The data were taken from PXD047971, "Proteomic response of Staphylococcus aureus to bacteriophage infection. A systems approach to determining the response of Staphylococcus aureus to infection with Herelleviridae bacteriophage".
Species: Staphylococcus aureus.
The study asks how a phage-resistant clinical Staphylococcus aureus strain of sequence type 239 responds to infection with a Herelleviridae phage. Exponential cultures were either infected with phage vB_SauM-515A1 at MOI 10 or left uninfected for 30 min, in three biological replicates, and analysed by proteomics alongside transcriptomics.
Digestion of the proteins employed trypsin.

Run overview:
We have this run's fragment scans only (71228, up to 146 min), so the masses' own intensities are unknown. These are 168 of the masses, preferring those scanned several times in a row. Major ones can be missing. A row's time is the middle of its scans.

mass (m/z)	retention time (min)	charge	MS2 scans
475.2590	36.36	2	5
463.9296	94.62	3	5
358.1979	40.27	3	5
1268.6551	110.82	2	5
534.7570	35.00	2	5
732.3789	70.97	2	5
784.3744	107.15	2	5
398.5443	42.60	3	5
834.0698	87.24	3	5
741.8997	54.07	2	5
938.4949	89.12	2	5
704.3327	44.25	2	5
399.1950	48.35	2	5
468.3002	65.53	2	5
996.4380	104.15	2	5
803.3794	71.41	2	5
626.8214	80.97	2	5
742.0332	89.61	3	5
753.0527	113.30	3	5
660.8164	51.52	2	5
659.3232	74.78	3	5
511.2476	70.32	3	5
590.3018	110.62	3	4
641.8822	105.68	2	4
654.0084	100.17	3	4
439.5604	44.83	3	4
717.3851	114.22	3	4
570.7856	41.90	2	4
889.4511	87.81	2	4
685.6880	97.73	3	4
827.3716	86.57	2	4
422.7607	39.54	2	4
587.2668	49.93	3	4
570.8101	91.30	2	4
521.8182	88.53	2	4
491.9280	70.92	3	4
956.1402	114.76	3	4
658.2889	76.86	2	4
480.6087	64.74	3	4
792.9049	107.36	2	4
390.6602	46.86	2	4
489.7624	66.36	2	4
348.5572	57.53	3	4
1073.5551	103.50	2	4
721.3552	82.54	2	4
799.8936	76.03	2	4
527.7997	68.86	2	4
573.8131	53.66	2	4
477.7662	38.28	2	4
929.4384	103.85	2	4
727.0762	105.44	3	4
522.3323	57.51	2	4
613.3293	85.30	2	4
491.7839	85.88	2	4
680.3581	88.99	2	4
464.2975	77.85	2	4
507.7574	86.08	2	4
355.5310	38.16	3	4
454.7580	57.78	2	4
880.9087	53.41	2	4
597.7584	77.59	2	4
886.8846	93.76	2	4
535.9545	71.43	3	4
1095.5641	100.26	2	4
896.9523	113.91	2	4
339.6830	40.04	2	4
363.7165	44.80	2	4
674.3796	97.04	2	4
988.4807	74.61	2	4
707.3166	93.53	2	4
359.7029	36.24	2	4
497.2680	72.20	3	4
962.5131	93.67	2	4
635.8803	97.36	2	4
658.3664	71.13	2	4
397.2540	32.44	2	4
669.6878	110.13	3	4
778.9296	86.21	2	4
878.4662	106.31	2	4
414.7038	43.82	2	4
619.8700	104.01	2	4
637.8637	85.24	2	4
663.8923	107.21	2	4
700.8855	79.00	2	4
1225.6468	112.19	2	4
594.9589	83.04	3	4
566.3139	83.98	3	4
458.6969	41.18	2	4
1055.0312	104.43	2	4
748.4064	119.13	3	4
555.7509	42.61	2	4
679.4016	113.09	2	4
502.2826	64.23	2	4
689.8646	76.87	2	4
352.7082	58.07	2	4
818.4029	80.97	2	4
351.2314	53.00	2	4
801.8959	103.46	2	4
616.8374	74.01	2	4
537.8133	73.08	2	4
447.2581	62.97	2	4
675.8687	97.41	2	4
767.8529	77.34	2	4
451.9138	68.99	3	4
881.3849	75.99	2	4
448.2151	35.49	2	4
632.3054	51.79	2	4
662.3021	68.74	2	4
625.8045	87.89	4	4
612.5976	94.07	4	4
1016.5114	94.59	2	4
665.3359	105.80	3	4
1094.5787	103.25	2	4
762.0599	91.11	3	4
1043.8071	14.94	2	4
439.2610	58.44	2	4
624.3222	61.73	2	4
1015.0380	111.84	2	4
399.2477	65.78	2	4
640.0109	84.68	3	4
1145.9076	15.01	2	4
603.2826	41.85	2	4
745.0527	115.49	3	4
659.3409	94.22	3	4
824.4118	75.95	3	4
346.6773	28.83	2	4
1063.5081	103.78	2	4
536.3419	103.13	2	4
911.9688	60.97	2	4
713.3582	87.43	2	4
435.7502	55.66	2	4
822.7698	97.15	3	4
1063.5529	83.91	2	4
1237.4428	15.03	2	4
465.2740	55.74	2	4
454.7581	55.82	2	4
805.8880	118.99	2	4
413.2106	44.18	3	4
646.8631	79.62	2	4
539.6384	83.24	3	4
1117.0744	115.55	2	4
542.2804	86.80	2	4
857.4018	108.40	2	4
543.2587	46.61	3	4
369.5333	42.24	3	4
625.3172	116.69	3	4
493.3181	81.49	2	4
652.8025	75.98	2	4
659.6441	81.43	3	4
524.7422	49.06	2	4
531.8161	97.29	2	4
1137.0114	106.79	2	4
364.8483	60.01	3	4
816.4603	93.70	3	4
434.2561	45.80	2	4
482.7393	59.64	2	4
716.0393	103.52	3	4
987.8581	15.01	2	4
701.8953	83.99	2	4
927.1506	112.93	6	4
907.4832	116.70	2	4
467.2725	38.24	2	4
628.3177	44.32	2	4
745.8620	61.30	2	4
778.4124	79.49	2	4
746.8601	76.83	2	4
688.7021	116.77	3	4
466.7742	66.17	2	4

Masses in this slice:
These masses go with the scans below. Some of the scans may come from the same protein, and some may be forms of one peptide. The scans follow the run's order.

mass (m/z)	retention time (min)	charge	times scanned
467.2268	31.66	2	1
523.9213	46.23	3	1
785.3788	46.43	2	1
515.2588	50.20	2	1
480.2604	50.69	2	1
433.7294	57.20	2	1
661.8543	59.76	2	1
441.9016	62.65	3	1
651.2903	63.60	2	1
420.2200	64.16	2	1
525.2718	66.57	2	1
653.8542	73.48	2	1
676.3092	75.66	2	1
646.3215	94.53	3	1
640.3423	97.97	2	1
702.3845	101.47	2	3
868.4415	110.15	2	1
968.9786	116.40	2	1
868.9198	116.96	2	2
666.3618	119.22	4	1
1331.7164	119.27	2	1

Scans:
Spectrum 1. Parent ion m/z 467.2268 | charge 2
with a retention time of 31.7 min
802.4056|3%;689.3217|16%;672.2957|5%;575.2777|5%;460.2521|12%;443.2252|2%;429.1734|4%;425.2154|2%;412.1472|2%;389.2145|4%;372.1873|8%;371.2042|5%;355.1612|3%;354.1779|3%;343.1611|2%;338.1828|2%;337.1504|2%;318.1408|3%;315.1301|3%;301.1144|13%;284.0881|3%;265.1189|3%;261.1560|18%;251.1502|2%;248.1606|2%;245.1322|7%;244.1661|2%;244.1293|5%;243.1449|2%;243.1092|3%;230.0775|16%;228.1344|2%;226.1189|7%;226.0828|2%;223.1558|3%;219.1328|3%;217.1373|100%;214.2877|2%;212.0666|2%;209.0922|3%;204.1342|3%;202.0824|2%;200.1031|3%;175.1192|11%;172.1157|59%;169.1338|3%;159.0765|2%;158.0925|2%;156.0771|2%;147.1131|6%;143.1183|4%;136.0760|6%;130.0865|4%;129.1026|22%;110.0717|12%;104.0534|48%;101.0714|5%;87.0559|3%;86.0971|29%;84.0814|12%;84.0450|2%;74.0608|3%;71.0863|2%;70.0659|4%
Identified fragments: 84.0450 = imm(Q-NH3), 84.0814 = imm(K-NH3), 86.0971 = imm(L/I), 87.0559 = imm(N), 101.0714 = imm(Q), 104.0534 = imm(M), 129.1026 = y1-H2O, 130.0865 = y1-NH3, 147.1131 = y1, 200.1031 = internal AQ, 202.0824 = internal ND-CO, 217.1373 = a2, 228.1344 = internal IN, 230.0775 = internal ND, 243.1092 = internal QN, 243.1449 = y2-H2O, 244.1293 = y2-NH3, 245.1322 = b2, 261.1560 = y2, 301.1144 = internal NDA, 315.1301 = internal DAQ, 343.1611 = internal IND, 371.2042 = y3-H2O, 372.1873 = y3-NH3, 389.2145 = y3, 429.1734 = internal NDAQ, 443.2252 = y4-NH3, 460.2521 = y4, 575.2777 = y5, 672.2957 = y6-NH3, 689.3217 = y6, 802.4056 = y7
Proposed peptides: {"MINDAQNK": "secure, 99%"}
From: Lipid II:glycine glycyltransferase (femX, P0C1Q0)

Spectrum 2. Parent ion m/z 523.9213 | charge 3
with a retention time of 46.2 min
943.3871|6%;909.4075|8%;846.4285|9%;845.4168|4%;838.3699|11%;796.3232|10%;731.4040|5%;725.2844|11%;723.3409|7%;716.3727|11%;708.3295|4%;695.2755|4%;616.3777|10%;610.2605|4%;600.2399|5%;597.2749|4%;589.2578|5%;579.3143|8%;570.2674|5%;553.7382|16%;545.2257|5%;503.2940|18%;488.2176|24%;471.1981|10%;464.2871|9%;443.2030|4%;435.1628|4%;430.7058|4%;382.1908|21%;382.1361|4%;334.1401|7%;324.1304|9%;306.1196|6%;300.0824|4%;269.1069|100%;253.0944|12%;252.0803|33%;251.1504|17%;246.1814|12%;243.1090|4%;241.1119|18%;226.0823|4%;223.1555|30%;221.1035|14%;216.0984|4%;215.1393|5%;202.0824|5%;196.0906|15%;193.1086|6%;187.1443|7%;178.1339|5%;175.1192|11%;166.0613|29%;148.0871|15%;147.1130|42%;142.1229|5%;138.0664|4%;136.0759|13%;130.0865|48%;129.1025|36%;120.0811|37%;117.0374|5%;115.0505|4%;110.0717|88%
Identified fragments: 110.0717 = imm(H), 120.0811 = imm(F), 129.1025 = y1-H2O, 130.0865 = y1-NH3, 147.1130 = y1, 187.1443 = internal IT-CO, 215.1393 = internal IT, 216.0984 = internal TN, 223.1555 = internal HI-CO, 241.1119 = a2, 243.1090 = internal NQ, 246.1814 = y2, 251.1504 = internal HI, 253.0944 = internal HD, 269.1069 = b2, 324.1304 = internal HDA, 334.1401 = internal DAF, 382.1361 = internal EHD, 382.1908 = b3, 464.2871 = y4, 471.1981 = internal HDAF, 545.2257 = b9-NH3(2+), 553.7382 = b9(2+), 579.3143 = y5, 589.2578 = b10(2+), 716.3727 = y6, 845.4168 = y7
Proposed peptides: {"MHITNQEHDAFVK": "secure, 99%"}
From: Lipid II:glycine glycyltransferase (femX, P0C1Q0)

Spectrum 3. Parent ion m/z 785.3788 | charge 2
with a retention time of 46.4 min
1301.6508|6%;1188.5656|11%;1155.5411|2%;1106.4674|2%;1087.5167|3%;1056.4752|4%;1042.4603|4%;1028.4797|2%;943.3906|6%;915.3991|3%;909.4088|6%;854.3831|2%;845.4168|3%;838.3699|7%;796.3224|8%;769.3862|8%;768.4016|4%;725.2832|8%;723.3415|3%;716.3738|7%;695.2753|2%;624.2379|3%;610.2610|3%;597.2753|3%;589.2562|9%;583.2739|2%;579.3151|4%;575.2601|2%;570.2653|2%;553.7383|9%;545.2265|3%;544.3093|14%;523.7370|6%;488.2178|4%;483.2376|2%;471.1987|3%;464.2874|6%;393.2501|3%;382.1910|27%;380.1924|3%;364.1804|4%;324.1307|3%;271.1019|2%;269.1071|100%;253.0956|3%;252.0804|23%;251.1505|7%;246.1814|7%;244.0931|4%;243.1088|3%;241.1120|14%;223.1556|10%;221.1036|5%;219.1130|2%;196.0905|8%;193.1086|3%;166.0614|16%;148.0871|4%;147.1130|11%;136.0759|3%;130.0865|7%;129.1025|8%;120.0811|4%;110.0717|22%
The same neutral mass as scan 2, at another charge and at about the same time. Shared peaks include scan 2's b9(2+), b10(2+), y1, y2, y4, y5, y6 and y7.
Identified fragments: 110.0717 = imm(H), 120.0811 = imm(F), 129.1025 = y1-H2O, 130.0865 = y1-NH3, 147.1130 = y1, 219.1130 = internal AF, 223.1556 = internal HI-CO, 241.1120 = a2, 243.1088 = internal NQ, 246.1814 = y2, 251.1505 = internal HI, 253.0956 = internal HD, 269.1071 = b2, 324.1307 = internal HDA, 364.1804 = b3-H2O, 382.1910 = b3, 393.2501 = y3, 464.2874 = y4, 471.1987 = internal HDAF, 483.2376 = b4, 545.2265 = b9-NH3(2+), 553.7383 = b9(2+), 579.3151 = y5, 589.2562 = b10(2+), 716.3738 = y6, 845.4168 = y7, 854.3831 = b7, 1087.5167 = y9, 1106.4674 = b9, 1188.5656 = y10, 1301.6508 = y11
Proposed peptides: {"MHITNQEHDAFVK": "secure, 99%"}
From: Lipid II:glycine glycyltransferase (femX, P0C1Q0)

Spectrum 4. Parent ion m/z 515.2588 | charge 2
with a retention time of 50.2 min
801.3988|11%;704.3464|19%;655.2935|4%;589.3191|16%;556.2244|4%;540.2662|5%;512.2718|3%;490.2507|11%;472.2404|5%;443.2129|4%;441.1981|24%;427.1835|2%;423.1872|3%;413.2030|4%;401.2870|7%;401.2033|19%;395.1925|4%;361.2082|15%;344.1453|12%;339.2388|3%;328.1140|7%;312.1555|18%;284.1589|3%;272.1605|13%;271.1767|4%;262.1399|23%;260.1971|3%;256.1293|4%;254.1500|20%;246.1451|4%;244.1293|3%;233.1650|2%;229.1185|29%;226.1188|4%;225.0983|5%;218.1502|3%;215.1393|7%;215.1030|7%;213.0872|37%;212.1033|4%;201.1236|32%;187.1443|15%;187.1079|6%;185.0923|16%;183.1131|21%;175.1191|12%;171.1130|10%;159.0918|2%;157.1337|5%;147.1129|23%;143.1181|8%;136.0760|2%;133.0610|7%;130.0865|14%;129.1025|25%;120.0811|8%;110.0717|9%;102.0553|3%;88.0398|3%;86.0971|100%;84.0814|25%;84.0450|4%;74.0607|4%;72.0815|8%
Identified fragments: 72.0815 = imm(V), 84.0450 = imm(E-H2O), 84.0814 = imm(K-NH3), 86.0971 = imm(L/I), 88.0398 = imm(D), 102.0553 = imm(E), 129.1025 = y1-H2O, 130.0865 = y1-NH3, 147.1129 = y1, 185.0923 = internal DP-CO, 187.1079 = internal DV-CO, 201.1236 = a2, 213.0872 = internal DP, 215.1030 = internal DV, 229.1185 = b2, 244.1293 = y2-H2O, 262.1399 = y2, 312.1555 = internal PDV, 328.1140 = internal DPD, 344.1453 = internal DVE, 361.2082 = y3, 401.2033 = y7(2+), 413.2030 = a4, 423.1872 = b4-H2O, 427.1835 = internal DPDV, 441.1981 = b4, 443.2129 = internal DVEV, 472.2404 = y4-H2O, 490.2507 = y4, 512.2718 = a5, 540.2662 = b5, 589.3191 = y5, 655.2935 = internal PDVEVD, 704.3464 = y6, 801.3988 = y7
Proposed peptides: {"IDPDVEVDK": "secure, 99%"}
From: Lipid II:glycine glycyltransferase (femX, P0C1Q0)

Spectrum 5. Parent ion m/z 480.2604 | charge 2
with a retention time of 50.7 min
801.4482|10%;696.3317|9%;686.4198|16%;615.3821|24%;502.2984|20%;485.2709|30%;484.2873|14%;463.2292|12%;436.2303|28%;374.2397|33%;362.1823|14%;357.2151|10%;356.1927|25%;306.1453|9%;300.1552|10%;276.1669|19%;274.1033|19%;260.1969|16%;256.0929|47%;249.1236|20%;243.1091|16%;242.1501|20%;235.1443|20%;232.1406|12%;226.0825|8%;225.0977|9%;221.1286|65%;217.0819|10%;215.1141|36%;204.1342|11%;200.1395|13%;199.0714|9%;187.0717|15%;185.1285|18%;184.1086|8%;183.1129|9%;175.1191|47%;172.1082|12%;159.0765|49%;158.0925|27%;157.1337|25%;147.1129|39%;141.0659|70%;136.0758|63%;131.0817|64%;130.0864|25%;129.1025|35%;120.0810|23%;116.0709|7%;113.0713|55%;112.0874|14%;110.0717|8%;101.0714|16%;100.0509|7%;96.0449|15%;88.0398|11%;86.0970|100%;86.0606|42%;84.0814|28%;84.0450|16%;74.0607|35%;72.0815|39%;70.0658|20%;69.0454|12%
Identified fragments: 74.0607 = imm(T), 84.0450 = imm(Q-NH3), 84.0814 = imm(K-NH3), 86.0970 = imm(L/I), 88.0398 = imm(D), 101.0714 = imm(Q), 129.1025 = y1-H2O, 130.0864 = y1-NH3, 131.0817 = a2, 141.0659 = b2-H2O, 147.1129 = y1, 159.0765 = b2, 256.0929 = b3-H2O, 260.1969 = y2, 274.1033 = b3, 300.1552 = internal DAL, 356.1927 = internal LQN, 357.2151 = y3-NH3, 374.2397 = y3, 484.2873 = y4-H2O, 485.2709 = y4-NH3, 502.2984 = y4, 615.3821 = y5, 686.4198 = y6, 801.4482 = y7
Proposed peptides: {"GTDALQNLK": "secure, 99%"}
From: Lipid II:glycine glycyltransferase (femX, P0C1Q0)

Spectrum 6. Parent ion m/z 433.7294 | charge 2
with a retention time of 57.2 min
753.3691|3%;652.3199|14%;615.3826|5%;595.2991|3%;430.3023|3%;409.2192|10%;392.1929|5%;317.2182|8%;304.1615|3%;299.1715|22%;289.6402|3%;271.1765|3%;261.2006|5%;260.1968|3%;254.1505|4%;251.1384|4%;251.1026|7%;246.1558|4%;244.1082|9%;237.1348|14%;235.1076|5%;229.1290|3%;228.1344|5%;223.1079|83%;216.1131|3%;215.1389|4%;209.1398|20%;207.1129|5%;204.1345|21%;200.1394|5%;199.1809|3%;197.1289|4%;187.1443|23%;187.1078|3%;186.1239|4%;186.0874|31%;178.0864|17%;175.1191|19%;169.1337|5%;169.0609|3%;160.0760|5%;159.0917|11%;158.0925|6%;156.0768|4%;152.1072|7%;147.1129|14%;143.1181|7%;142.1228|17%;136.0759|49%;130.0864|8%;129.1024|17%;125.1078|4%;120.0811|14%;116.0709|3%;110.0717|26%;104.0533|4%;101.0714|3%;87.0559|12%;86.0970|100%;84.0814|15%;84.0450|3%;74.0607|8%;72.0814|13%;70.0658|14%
Identified fragments: 74.0607 = imm(T), 86.0970 = imm(L/I), 136.0759 = imm(Y), 158.0925 = y1-NH3, 159.0917 = imm(W), 175.1191 = y1, 187.1443 = a2, 197.1289 = b2-H2O, 215.1389 = b2, 229.1290 = y2-NH3, 246.1558 = y2, 254.1505 = b3-H2O, 289.6402 = y4-NH3(2+), 392.1929 = y3-NH3, 409.2192 = y3, 595.2991 = y4, 652.3199 = y5, 753.3691 = y6
Proposed peptides: {"LTGWYAR": "secure, 99%"}
From: Lipid II:glycine glycyltransferase (femX, P0C1Q0)

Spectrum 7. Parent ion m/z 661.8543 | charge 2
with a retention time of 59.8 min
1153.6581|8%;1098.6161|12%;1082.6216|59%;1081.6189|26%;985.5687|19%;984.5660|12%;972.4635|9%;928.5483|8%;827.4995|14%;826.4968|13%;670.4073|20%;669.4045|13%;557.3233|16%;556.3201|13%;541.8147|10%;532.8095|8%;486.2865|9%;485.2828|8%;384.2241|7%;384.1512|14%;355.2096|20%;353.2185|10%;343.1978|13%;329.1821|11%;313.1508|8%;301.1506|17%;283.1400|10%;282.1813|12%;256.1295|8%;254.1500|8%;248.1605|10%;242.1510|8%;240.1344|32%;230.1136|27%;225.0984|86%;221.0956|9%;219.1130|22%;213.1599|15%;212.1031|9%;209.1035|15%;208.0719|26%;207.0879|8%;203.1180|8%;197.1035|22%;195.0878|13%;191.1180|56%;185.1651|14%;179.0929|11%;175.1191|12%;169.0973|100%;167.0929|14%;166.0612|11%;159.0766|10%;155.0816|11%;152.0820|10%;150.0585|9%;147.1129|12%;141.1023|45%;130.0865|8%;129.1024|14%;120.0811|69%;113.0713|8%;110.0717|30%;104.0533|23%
Identified fragments: 110.0717 = imm(H), 129.1024 = y1-H2O, 130.0865 = y1-NH3, 147.1129 = y1, 197.1035 = a2, 207.0879 = b2-H2O, 225.0984 = b2, 248.1605 = y2, 1098.6161 = y10
Proposed peptides: {"SHPNGDLLQLTK": "probable, 90%"}
From: Lipid II:glycine glycyltransferase (femX, P0C1Q0)

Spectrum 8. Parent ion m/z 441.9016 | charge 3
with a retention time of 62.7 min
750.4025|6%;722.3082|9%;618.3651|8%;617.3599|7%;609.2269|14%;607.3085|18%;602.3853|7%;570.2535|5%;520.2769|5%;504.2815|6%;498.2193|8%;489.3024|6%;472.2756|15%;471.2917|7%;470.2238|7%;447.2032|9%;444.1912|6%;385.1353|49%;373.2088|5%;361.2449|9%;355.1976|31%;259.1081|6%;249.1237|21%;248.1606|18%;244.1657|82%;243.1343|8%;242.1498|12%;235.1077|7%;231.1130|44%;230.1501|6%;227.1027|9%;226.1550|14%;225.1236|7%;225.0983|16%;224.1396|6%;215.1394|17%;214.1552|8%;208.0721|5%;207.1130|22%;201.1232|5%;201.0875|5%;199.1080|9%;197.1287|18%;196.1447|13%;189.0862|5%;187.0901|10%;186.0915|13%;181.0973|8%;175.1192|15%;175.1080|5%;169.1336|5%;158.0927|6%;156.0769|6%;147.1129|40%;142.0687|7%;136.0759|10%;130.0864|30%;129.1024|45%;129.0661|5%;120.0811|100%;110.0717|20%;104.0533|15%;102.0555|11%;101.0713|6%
Relative to scan 7, this peptide measures about 0.99 Da heavier. The peaks in common include scan 7's b2, y1 and y2.
Identified fragments: 101.0713 = imm(Q), 110.0717 = imm(H), 129.1024 = y1-H2O, 130.0864 = y1-NH3, 147.1129 = y1, 225.0983 = b2, 230.1501 = y2-H2O, 248.1606 = y2, 361.2449 = y3, 385.1353 = internal PN(deam)GD, 471.2917 = y4-H2O, 472.2756 = y4-NH3, 489.3024 = y4, 498.2193 = internal PN(deam)GDL, 602.3853 = y5, 609.2269 = b6, 722.3082 = b7
Proposed peptides: {"SHPN(deam)GDLLQLTK": "probable, 90%"}
From: Lipid II:glycine glycyltransferase (femX, P0C1Q0)

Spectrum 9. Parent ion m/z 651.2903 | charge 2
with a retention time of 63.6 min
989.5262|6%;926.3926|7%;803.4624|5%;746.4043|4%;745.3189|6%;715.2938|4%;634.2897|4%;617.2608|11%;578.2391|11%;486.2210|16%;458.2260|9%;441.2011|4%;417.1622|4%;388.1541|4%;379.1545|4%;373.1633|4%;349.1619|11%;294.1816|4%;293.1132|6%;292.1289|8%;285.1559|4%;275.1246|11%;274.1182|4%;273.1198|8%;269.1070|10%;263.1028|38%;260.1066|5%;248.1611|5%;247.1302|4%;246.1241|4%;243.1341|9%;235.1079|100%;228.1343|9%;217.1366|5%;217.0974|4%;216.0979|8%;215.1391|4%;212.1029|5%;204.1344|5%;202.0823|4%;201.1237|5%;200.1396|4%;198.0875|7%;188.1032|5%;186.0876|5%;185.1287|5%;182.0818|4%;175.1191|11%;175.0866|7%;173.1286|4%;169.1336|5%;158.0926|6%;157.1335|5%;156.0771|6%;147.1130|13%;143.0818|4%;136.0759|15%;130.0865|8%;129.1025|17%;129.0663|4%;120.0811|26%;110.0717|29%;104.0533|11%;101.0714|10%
Identified fragments: 101.0714 = imm(Q), 104.0533 = imm(M), 110.0717 = imm(H), 120.0811 = imm(F), 136.0759 = imm(Y), 182.0818 = y1, 212.1029 = internal PN, 235.1079 = a2, 247.1302 = internal HH-CO, 260.1066 = internal MQ, 263.1028 = b2, 269.1070 = internal HM, 275.1246 = internal HH, 292.1289 = y2-H2O, 293.1132 = y2-NH3, 349.1619 = internal PNH, 486.2210 = internal PNHH, 578.2391 = y4, 617.2608 = internal PNHHM, 715.2938 = y5, 745.3189 = internal PNHHMQ, 926.3926 = y7
Proposed peptides: {"DFLPNHHMQY": "uncertain, 60%"}
From: Lipid II:glycine glycyltransferase (femX, P0C1Q0), if the peptide is right

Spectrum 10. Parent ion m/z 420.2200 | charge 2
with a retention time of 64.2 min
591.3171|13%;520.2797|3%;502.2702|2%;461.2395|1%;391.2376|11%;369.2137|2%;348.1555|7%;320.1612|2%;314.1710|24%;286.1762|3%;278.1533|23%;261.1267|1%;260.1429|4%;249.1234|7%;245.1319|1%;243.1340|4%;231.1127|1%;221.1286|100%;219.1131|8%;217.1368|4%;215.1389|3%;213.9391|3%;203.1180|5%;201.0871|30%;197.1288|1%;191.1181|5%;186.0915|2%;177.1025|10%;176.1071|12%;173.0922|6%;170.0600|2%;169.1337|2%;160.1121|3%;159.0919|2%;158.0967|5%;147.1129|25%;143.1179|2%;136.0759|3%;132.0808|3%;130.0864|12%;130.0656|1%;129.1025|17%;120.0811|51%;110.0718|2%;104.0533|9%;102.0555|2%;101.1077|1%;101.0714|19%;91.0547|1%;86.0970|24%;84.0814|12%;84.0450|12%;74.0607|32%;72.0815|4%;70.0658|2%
Identified fragments: 74.0607 = a1, 84.0450 = imm(E-H2O), 84.0814 = imm(K-NH3), 86.0970 = imm(L/I), 101.1077 = imm(K), 102.0555 = imm(E), 104.0533 = imm(M), 120.0811 = imm(F), 129.1025 = y1-H2O, 130.0864 = y1-NH3, 147.1129 = y1, 173.0922 = internal AE-CO, 191.1181 = internal FA-CO, 201.0871 = internal AE, 215.1389 = internal EL-CO, 217.1368 = internal LM-CO, 219.1131 = internal FA, 221.1286 = a2, 231.1127 = b2-H2O, 243.1340 = internal EL, 245.1319 = internal LM, 249.1234 = b2, 260.1429 = y2-H2O, 261.1267 = y2-NH3, 278.1533 = y2, 314.1710 = internal AEL, 320.1612 = b3, 348.1555 = internal FAE, 391.2376 = y3, 461.2395 = internal FAEL, 502.2702 = y4-H2O, 520.2797 = y4, 591.3171 = y5
Proposed peptides: {"TFAELMK": "secure, 99%"}
From: Lipid II:glycine glycyltransferase (femX, P0C1Q0)

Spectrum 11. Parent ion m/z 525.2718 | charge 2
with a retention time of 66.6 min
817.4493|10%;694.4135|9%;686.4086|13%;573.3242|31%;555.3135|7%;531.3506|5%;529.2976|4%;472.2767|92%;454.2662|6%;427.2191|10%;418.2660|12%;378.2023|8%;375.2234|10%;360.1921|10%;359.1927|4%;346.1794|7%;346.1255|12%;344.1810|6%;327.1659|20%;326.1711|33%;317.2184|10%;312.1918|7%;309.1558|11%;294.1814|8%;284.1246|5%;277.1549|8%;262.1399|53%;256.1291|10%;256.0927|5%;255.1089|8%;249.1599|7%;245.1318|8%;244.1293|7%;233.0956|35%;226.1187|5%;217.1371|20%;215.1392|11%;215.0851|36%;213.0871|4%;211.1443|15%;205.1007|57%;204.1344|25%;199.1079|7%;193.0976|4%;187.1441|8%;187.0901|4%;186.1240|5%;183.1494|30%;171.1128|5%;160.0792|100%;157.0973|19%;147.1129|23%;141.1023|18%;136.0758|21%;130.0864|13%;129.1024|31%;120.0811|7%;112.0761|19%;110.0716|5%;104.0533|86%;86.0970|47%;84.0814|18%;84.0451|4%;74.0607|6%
Identified fragments: 74.0607 = imm(T), 84.0814 = imm(K-NH3), 86.0970 = imm(L/I), 104.0533 = imm(M), 129.1024 = y1-H2O, 130.0864 = y1-NH3, 147.1129 = y1, 171.1128 = internal TP-CO, 183.1494 = internal PI-CO, 187.1441 = internal IT-CO, 199.1079 = internal TP, 205.1007 = a2, 211.1443 = internal PI, 215.0851 = b2-H2O, 215.1392 = internal IT, 217.1371 = internal MI-CO, 233.0956 = b2, 244.1293 = y2-H2O, 245.1318 = internal MI, 262.1399 = y2, 294.1814 = internal ITP-H2O, 312.1918 = internal ITP, 326.1711 = internal PID, 346.1255 = b3-H2O, 346.1794 = internal TMI, 375.2234 = y3, 427.2191 = internal TPID, 454.2662 = y4-H2O, 472.2767 = y4, 555.3135 = y5-H2O, 573.3242 = y5, 686.4086 = y6, 817.4493 = y7
Proposed peptides: {"MTMITPIDK": "secure, 99%"}
From: Lipid II:glycine glycyltransferase (femX, P0C1Q0)

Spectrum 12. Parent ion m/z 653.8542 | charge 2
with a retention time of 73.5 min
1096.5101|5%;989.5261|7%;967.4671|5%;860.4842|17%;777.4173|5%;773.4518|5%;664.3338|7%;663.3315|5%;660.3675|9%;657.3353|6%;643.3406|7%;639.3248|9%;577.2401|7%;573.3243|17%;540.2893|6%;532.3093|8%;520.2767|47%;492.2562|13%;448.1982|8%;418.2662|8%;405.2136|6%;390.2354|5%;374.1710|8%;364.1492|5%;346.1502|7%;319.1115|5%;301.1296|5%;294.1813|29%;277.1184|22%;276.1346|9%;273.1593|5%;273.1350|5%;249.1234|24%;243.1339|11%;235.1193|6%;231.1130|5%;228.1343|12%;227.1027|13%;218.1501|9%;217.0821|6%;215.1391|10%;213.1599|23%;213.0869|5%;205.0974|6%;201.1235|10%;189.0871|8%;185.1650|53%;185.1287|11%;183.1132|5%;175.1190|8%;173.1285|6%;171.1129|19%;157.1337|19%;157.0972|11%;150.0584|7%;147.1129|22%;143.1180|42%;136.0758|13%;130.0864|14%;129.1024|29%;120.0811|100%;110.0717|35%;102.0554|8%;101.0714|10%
Identified fragments: 101.0714 = imm(Q), 102.0554 = imm(E), 120.0811 = imm(F), 129.1024 = y1-H2O, 130.0864 = y1-NH3, 143.1180 = a2, 147.1129 = y1, 171.1129 = b2, 201.1235 = y2-NH3, 218.1501 = y2, 364.1492 = internal FES, 418.2662 = y4, 532.3093 = y5, 643.3406 = y6-NH3, 660.3675 = y6, 773.4518 = y7, 860.4842 = y8, 989.5261 = y9
Proposed peptides: {"AVFESIQNSLAK": "secure, 99%"}
From: DNA-binding protein HU (hup, Q99U17)

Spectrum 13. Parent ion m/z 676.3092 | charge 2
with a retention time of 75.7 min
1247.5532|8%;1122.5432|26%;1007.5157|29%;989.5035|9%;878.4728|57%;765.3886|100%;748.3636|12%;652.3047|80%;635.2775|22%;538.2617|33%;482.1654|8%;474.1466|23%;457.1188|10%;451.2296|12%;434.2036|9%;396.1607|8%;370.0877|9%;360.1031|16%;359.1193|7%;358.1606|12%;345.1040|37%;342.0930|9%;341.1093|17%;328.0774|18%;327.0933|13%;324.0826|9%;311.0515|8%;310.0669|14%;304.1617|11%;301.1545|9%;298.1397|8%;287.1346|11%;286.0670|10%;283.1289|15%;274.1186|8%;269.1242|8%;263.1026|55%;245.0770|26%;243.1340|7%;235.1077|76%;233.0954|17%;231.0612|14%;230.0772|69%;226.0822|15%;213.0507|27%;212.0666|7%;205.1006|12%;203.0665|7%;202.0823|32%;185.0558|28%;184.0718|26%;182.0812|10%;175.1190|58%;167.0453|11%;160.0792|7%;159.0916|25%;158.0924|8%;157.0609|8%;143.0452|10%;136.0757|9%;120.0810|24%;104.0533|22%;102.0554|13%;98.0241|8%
Identified fragments: 102.0554 = imm(E), 120.0810 = imm(F), 158.0924 = y1-NH3, 175.1190 = y1, 202.0823 = a2, 203.0665 = internal DD-CO, 212.0666 = b2-H2O, 213.0507 = b2-NH3, 230.0772 = b2, 231.0612 = internal DD, 235.1077 = internal SF, 243.1340 = internal EL, 245.0770 = internal DE, 287.1346 = y2-NH3, 304.1617 = y2, 327.0933 = b3-H2O, 328.0774 = b3-NH3, 342.0930 = internal DDE-H2O, 345.1040 = b3, 358.1606 = internal DEL, 360.1031 = internal DDE, 434.2036 = y3-NH3, 451.2296 = y3, 457.1188 = b4-NH3, 474.1466 = b4, 538.2617 = y4, 635.2775 = y5-NH3, 652.3047 = y5, 748.3636 = y6-NH3, 765.3886 = y6, 878.4728 = y7, 989.5035 = y8-H2O, 1007.5157 = y8, 1122.5432 = y9
Proposed peptides: {"NDDELLNSFER": "secure, 99%"}
From: Lipid II:glycine glycyltransferase (femX, P0C1Q0)

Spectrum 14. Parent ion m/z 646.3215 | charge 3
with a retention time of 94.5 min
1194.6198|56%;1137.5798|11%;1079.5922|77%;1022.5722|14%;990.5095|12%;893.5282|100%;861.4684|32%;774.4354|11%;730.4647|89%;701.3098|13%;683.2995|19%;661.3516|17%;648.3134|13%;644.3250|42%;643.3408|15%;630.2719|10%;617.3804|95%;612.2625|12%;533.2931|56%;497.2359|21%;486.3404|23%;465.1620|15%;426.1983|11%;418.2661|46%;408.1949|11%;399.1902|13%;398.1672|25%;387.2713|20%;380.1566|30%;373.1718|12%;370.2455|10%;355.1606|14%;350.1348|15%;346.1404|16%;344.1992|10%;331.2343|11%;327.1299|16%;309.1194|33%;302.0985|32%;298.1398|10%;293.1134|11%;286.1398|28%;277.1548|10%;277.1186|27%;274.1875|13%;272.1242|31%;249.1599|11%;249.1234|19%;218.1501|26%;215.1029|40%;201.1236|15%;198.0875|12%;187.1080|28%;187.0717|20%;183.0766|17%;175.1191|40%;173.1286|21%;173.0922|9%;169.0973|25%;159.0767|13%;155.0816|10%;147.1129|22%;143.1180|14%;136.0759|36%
Compared with scan 12, the neutral mass is about 630.25 Da heavier. Shared peaks include that scan's y1, y2 and y4.
Identified fragments: 147.1129 = y1, 173.0922 = a2, 183.0766 = b2-H2O, 201.1236 = y2-NH3, 218.1501 = y2, 286.1398 = internal AVD, 327.1299 = b4-H2O, 331.2343 = y3, 373.1718 = internal SAVD, 398.1672 = b5-H2O, 418.2661 = y4, 497.2359 = b6-H2O, 533.2931 = y5, 612.2625 = b7-H2O, 630.2719 = b7, 643.3408 = y6-H2O, 644.3250 = y6-NH3, 661.3516 = y6, 683.2995 = b8-H2O, 701.3098 = b8, 774.4354 = y7, 861.4684 = y8, 990.5095 = y9, 1137.5798 = y10
Proposed peptides: {"EAGSAVDAVFESIQN(deam)SLAK": "secure, 99%"}
From: DNA-binding protein HU (hup, Q99U17)

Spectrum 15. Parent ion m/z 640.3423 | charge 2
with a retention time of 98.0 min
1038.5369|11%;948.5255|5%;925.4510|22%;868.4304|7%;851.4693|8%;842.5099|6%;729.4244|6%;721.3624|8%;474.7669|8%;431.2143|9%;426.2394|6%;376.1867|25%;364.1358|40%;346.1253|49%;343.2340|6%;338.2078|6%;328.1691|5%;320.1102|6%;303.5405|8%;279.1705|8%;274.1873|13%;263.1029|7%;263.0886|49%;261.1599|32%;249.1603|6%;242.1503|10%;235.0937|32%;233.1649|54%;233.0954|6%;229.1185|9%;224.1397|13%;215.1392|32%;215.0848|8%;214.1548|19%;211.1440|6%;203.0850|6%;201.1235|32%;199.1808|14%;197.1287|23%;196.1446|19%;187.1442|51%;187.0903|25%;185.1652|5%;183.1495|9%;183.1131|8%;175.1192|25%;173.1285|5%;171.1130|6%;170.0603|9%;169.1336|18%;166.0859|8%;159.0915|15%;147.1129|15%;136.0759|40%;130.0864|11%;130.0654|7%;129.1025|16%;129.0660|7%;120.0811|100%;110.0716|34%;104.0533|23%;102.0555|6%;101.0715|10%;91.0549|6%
Identified fragments: 101.0715 = a1, 102.0555 = imm(E), 120.0811 = imm(F), 175.1192 = y1, 214.1548 = a2, 224.1397 = b2-H2O, 242.1503 = b2, 274.1873 = y2, 338.2078 = b3-NH3, 376.1867 = internal FEV, 721.3624 = y6, 868.4304 = y7, 925.4510 = y8, 1038.5369 = y9
Proposed peptides: {"QLIGFGNFEVR": "probable, 90%"}
From: DNA-binding protein HU (hup, Q99U17)

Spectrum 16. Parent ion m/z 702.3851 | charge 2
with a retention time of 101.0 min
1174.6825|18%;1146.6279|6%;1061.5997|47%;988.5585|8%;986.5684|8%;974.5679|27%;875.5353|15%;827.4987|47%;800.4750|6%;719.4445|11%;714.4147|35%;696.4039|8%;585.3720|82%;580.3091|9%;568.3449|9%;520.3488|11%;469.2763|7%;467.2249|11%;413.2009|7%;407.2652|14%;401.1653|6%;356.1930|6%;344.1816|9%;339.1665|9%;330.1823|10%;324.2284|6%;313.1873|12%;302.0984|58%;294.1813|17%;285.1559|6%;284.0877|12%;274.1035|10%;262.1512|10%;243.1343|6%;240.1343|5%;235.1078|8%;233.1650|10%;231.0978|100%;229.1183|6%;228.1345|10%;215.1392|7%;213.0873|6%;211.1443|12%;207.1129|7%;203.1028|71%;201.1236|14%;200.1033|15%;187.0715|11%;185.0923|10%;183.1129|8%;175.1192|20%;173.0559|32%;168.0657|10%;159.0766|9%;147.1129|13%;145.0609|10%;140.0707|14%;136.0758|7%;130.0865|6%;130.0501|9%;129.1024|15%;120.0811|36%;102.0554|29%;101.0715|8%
Identified fragments: 101.0715 = imm(Q), 102.0554 = imm(E), 120.0811 = imm(F), 129.1024 = y1-H2O, 130.0865 = y1-NH3, 145.0609 = a2, 147.1129 = y1, 173.0559 = b2, 228.1345 = internal GVA, 274.1035 = a3, 284.0877 = b3-H2O, 285.1559 = internal VQG, 294.1813 = y2, 302.0984 = b3, 313.1873 = internal AQL, 356.1930 = internal QGVA, 401.1653 = b4, 407.2652 = y3, 520.3488 = y4, 719.4445 = y6, 875.5353 = y8, 986.5684 = y9-NH3
Proposed peptides: {"DGEVQGVAQLLFK": "probable, 90%"}
From: Lipid II:glycine glycyltransferase (femX, P0C1Q0)

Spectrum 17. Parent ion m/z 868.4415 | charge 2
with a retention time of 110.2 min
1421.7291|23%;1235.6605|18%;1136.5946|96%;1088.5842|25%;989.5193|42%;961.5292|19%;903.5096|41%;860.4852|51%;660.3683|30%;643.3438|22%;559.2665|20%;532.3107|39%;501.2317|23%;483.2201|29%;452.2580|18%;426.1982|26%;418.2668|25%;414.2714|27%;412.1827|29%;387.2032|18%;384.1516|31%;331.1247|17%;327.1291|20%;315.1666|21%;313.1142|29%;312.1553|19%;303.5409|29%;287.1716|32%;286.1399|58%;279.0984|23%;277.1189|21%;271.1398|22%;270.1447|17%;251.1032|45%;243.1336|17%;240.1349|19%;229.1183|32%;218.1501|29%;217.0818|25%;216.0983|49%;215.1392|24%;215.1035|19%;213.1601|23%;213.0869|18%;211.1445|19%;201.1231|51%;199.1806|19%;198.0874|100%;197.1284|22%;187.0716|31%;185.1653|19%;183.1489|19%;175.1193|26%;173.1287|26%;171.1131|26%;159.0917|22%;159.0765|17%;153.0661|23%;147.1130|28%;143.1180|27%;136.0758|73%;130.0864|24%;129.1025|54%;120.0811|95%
Relative to scan 12, the neutral mass is about 429.17 Da heavier. Recurring here: scan 12's y1, y2, y4, y5, y6, y8 and y9.
Identified fragments: 120.0811 = imm(F), 129.1025 = y1-H2O, 130.0864 = y1-NH3, 143.1180 = internal AV-CO, 147.1130 = y1, 159.0765 = internal SA, 171.1131 = internal AV, 187.0716 = internal DA, 198.0874 = b3-H2O, 201.1231 = y2-NH3, 215.1035 = internal VD, 216.0983 = b3, 217.0818 = internal ES, 218.1501 = y2, 277.1189 = internal FE, 286.1399 = internal AVD, 287.1716 = a4, 315.1666 = b4, 412.1827 = b5-H2O, 418.2668 = y4, 483.2201 = b6-H2O, 501.2317 = b6, 532.3107 = y5, 643.3438 = y6-NH3, 660.3683 = y6, 860.4852 = y8, 989.5193 = y9, 1136.5946 = y10, 1235.6605 = y11, 1421.7291 = y13
Proposed peptides: {"GSAVDAVFESIQNSLAK": "probable, 90%"}
From: DNA-binding protein HU (hup, Q99U17)

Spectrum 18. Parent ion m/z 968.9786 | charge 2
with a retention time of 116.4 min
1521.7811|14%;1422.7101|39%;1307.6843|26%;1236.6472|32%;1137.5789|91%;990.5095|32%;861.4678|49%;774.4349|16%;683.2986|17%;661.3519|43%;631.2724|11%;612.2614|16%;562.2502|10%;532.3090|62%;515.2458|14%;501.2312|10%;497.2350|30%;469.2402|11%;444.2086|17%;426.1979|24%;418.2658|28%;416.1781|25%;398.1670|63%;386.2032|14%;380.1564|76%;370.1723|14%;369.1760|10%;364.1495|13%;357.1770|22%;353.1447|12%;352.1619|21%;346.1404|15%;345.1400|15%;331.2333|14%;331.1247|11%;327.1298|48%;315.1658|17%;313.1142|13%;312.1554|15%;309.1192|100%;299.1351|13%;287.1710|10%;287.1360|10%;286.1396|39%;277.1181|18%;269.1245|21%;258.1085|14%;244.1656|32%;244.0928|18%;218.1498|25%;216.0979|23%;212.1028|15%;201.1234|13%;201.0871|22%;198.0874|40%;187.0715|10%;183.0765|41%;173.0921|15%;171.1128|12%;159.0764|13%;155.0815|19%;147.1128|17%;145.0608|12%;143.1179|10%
Same neutral mass as scan 14, at another charge, but 22 min later. A modification may sit on another residue here, which would move the fragments between the two sites. Shared peaks include scan 14's y2, y3, y4, y6, y7, y8, y9 and y10.
Identified fragments: 143.1179 = internal AV-CO, 145.0608 = internal GS, 147.1128 = y1, 159.0764 = internal SA, 171.1128 = internal AV, 173.0921 = a2, 183.0765 = b2-H2O, 187.0715 = internal DA, 198.0874 = internal AGS-H2O, 201.0871 = b2, 201.1234 = y2-NH3, 216.0979 = internal AGS, 218.1498 = y2, 244.0928 = internal Q(deam)N, 258.1085 = b3, 277.1181 = internal FE, 286.1396 = internal AVD, 287.1360 = internal AGSA, 313.1142 = internal Q(deam)NS-H2O, 315.1658 = internal NSL, 327.1298 = b4-H2O, 331.1247 = internal Q(deam)NS, 331.2333 = y3, 345.1400 = b4, 346.1404 = internal FES-H2O, 357.1770 = internal IQ(deam)N, 364.1495 = internal FES, 386.2032 = internal NSLA, 398.1670 = b5-H2O, 416.1781 = b5, 418.2658 = y4, 444.2086 = internal SIQ(deam)N, 497.2350 = b6-H2O, 515.2458 = b6, 532.3090 = y5, 612.2614 = b7-H2O, 661.3519 = y6, 683.2986 = b8-H2O, 774.4349 = y7, 861.4678 = y8, 990.5095 = y9, 1137.5789 = y10, 1236.6472 = y11, 1307.6843 = y12, 1422.7101 = y13, 1521.7811 = y14
Proposed peptides: {"EAGSAVDAVFESIQ(deam)NSLAK": "secure, 98%"}
From: DNA-binding protein HU (hup, Q99U17)

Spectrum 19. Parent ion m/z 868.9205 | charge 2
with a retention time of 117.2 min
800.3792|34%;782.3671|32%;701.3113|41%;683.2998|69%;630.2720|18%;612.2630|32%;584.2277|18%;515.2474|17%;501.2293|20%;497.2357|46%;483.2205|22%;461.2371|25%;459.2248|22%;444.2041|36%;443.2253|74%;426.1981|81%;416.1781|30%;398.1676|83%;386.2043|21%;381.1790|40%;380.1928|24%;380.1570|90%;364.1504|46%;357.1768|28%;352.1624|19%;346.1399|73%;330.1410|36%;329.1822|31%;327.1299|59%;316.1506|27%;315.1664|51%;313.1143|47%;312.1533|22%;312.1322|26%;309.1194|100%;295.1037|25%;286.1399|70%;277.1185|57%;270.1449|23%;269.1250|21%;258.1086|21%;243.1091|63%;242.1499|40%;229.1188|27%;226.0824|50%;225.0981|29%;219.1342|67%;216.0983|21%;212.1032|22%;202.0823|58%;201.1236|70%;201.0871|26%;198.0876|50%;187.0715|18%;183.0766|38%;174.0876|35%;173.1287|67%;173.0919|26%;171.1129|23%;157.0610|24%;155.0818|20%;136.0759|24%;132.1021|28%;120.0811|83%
Relative to scan 18, this peptide measures about 200.12 Da lighter. The peaks in common include that scan's b2, b3, b5 and b6. Shifted by that mass: that scan's y6 to 461.2371 (y4 here).
Identified fragments: 120.0811 = imm(F), 132.1021 = y1, 171.1129 = internal AV, 173.0919 = a2, 174.0876 = internal NS-CO, 183.0766 = b2-H2O, 187.0715 = internal DA, 198.0876 = internal AGS-H2O, 201.0871 = b2, 201.1236 = y2-H2O, 202.0823 = internal NS, 216.0983 = internal AGS, 219.1342 = y2, 242.1499 = internal IQ, 243.1091 = internal QN, 258.1086 = b3, 277.1185 = internal FE, 286.1399 = internal AVD, 312.1322 = internal QNS-H2O, 315.1664 = y3-H2O, 316.1506 = y3-NH3, 327.1299 = b4-H2O, 329.1822 = internal SIQ, 330.1410 = internal QNS, 346.1399 = internal FES-H2O, 357.1768 = internal AVDA, 364.1504 = internal FES, 398.1676 = b5-H2O, 416.1781 = b5, 443.2253 = y4-H2O, 461.2371 = y4, 497.2357 = b6-H2O, 515.2474 = b6, 612.2630 = b7-H2O, 630.2720 = b7, 683.2998 = b8-H2O, 701.3113 = b8, 782.3671 = b9-H2O, 800.3792 = b9
Proposed peptides: {"EAGSAVDAVFESIQNSL": "secure, 99%"}
From: DNA-binding protein HU (hup, Q99U17)

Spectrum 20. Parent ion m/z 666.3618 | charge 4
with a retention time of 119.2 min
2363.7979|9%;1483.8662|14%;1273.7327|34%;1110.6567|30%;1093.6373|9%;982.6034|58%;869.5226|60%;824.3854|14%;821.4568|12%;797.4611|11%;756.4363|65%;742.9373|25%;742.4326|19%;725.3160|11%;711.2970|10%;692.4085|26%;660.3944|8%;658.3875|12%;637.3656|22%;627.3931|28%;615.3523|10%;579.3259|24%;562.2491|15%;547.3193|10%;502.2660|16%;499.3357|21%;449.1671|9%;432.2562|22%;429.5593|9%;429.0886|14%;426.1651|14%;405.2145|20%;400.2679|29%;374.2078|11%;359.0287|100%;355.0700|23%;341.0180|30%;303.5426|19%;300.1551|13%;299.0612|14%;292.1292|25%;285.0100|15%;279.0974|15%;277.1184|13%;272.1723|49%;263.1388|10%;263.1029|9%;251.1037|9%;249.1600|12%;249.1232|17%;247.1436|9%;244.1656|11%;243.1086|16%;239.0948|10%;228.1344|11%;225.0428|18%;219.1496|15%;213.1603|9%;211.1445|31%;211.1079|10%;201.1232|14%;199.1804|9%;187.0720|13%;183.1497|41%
Identified fragments: 272.1723 = y2, 300.1551 = b3, 374.2078 = internal PLY, 400.2679 = y3, 405.2145 = internal LYQ, 426.1651 = internal FDY, 449.1671 = internal GEFD, 499.3357 = y4, 502.2660 = internal QPLY, 547.3193 = y9-NH3(2+), 562.2491 = b5, 615.3523 = internal PLYQL, 627.3931 = y5, 637.3656 = y10(2+), 725.3160 = b6, 742.4326 = y12(2+), 742.9373 = y12(2+) iso1, 756.4363 = y6, 797.4611 = y13-H2O(2+), 824.3854 = b7, 869.5226 = y7, 982.6034 = y8, 1093.6373 = y9-NH3, 1110.6567 = y9, 1273.7327 = y10, 1483.8662 = y12
Proposed peptides: {"IGEFDYVLNQPLYQLIEQVKPR": "secure, 99%"}
From: a variant or close relative of Lipid II:glycine glycyltransferase (femX, P0C1Q0)

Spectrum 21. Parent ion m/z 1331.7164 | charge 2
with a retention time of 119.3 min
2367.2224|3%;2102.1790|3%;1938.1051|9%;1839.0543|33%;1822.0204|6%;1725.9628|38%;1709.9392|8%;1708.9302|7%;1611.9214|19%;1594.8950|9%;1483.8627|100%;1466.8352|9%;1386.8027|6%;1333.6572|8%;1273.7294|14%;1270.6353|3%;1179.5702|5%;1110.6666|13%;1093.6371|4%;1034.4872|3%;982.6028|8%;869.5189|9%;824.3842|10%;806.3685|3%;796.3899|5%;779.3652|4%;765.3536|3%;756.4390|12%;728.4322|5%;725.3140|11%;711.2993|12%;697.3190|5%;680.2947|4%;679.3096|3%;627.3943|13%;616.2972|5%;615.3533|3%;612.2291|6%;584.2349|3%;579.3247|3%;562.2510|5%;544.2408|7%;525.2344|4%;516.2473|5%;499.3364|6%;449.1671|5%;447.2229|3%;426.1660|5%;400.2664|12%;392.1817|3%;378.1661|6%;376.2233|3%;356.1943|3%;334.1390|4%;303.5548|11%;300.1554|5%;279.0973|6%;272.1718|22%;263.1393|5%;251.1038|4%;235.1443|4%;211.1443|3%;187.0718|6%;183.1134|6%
The same neutral mass as scan 20, at another charge and at about the same time. The peaks in common include that scan's y4, y5, y6, y7, y8, y9, y10 and y12.
Identified fragments: 187.0718 = internal GE, 211.1443 = internal PL, 235.1443 = internal YV-CO, 251.1038 = internal DY-CO, 263.1393 = internal YV, 272.1718 = y2, 279.0973 = internal DY, 300.1554 = b3, 334.1390 = internal GEF, 356.1943 = internal LNQ, 376.2233 = internal YVL, 378.1661 = internal DYV, 400.2664 = y3, 426.1660 = internal FDY, 447.2229 = b4, 449.1671 = internal GEFD, 499.3364 = y4, 525.2344 = internal FDYV, 544.2408 = b5-H2O, 562.2510 = b5, 615.3533 = internal PLYQL, 627.3943 = y5, 697.3190 = a6, 725.3140 = b6, 728.4322 = internal PLYQLI, 756.4390 = y6, 796.3899 = a7, 806.3685 = b7-H2O, 824.3842 = b7, 869.5189 = y7, 982.6028 = y8, 1034.4872 = b9-NH3, 1093.6371 = y9-NH3, 1110.6666 = y9, 1179.5702 = b10, 1273.7294 = y10, 1386.8027 = y11, 1466.8352 = y12-NH3, 1483.8627 = y12, 1594.8950 = y13-NH3, 1611.9214 = y13, 1708.9302 = y14-NH3, 1709.9392 = y14-NH3 iso1, 1725.9628 = y14, 1822.0204 = y15-NH3, 1839.0543 = y15, 1938.1051 = y16
Proposed peptides: {"IGEFDYVLNQPLYQLIEQVKPR": "secure, 99%"}
From: a variant or close relative of Lipid II:glycine glycyltransferase (femX, P0C1Q0)

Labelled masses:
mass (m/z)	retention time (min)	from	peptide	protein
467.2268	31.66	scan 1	MINDAQNK	femX
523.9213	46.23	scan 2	MHITNQEHDAFVK	femX
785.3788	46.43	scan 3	MHITNQEHDAFVK	femX
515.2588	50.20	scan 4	IDPDVEVDK	femX
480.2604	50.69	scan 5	GTDALQNLK	femX
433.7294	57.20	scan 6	LTGWYAR	femX
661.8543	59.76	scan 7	SHPNGDLLQLTK	femX
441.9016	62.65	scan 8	SHPN(deam)GDLLQLTK	femX
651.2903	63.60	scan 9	DFLPNHHMQY (uncertain)	femX, if the peptide is right
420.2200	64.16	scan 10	TFAELMK	femX
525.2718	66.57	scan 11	MTMITPIDK	femX
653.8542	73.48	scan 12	AVFESIQNSLAK	hup
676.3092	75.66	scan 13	NDDELLNSFER	femX
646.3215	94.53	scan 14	EAGSAVDAVFESIQN(deam)SLAK	hup
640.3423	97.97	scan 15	QLIGFGNFEVR	hup
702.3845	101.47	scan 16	DGEVQGVAQLLFK	femX
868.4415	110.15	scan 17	GSAVDAVFESIQNSLAK	hup
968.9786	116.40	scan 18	EAGSAVDAVFESIQ(deam)NSLAK	hup
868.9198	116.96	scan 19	EAGSAVDAVFESIQNSL	hup
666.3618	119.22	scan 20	IGEFDYVLNQPLYQLIEQVKPR	a variant or close relative of femX
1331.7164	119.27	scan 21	IGEFDYVLNQPLYQLIEQVKPR	a variant or close relative of femX

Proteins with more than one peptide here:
- Scans 1, 2, 3, 4, 5, 6, 7, 8, 10, 11, 13, 16, 20 and 21: 11 peptides of Lipid II:glycine glycyltransferase (femX, P0C1Q0) or of its close relatives. Scan 9 may belong here too.
- Scans 12, 14, 15, 17, 18 and 19: 5 peptides of DNA-binding protein HU (hup, Q99U17). These scans cover residues 20-38 and 43-53 of its 90 residues.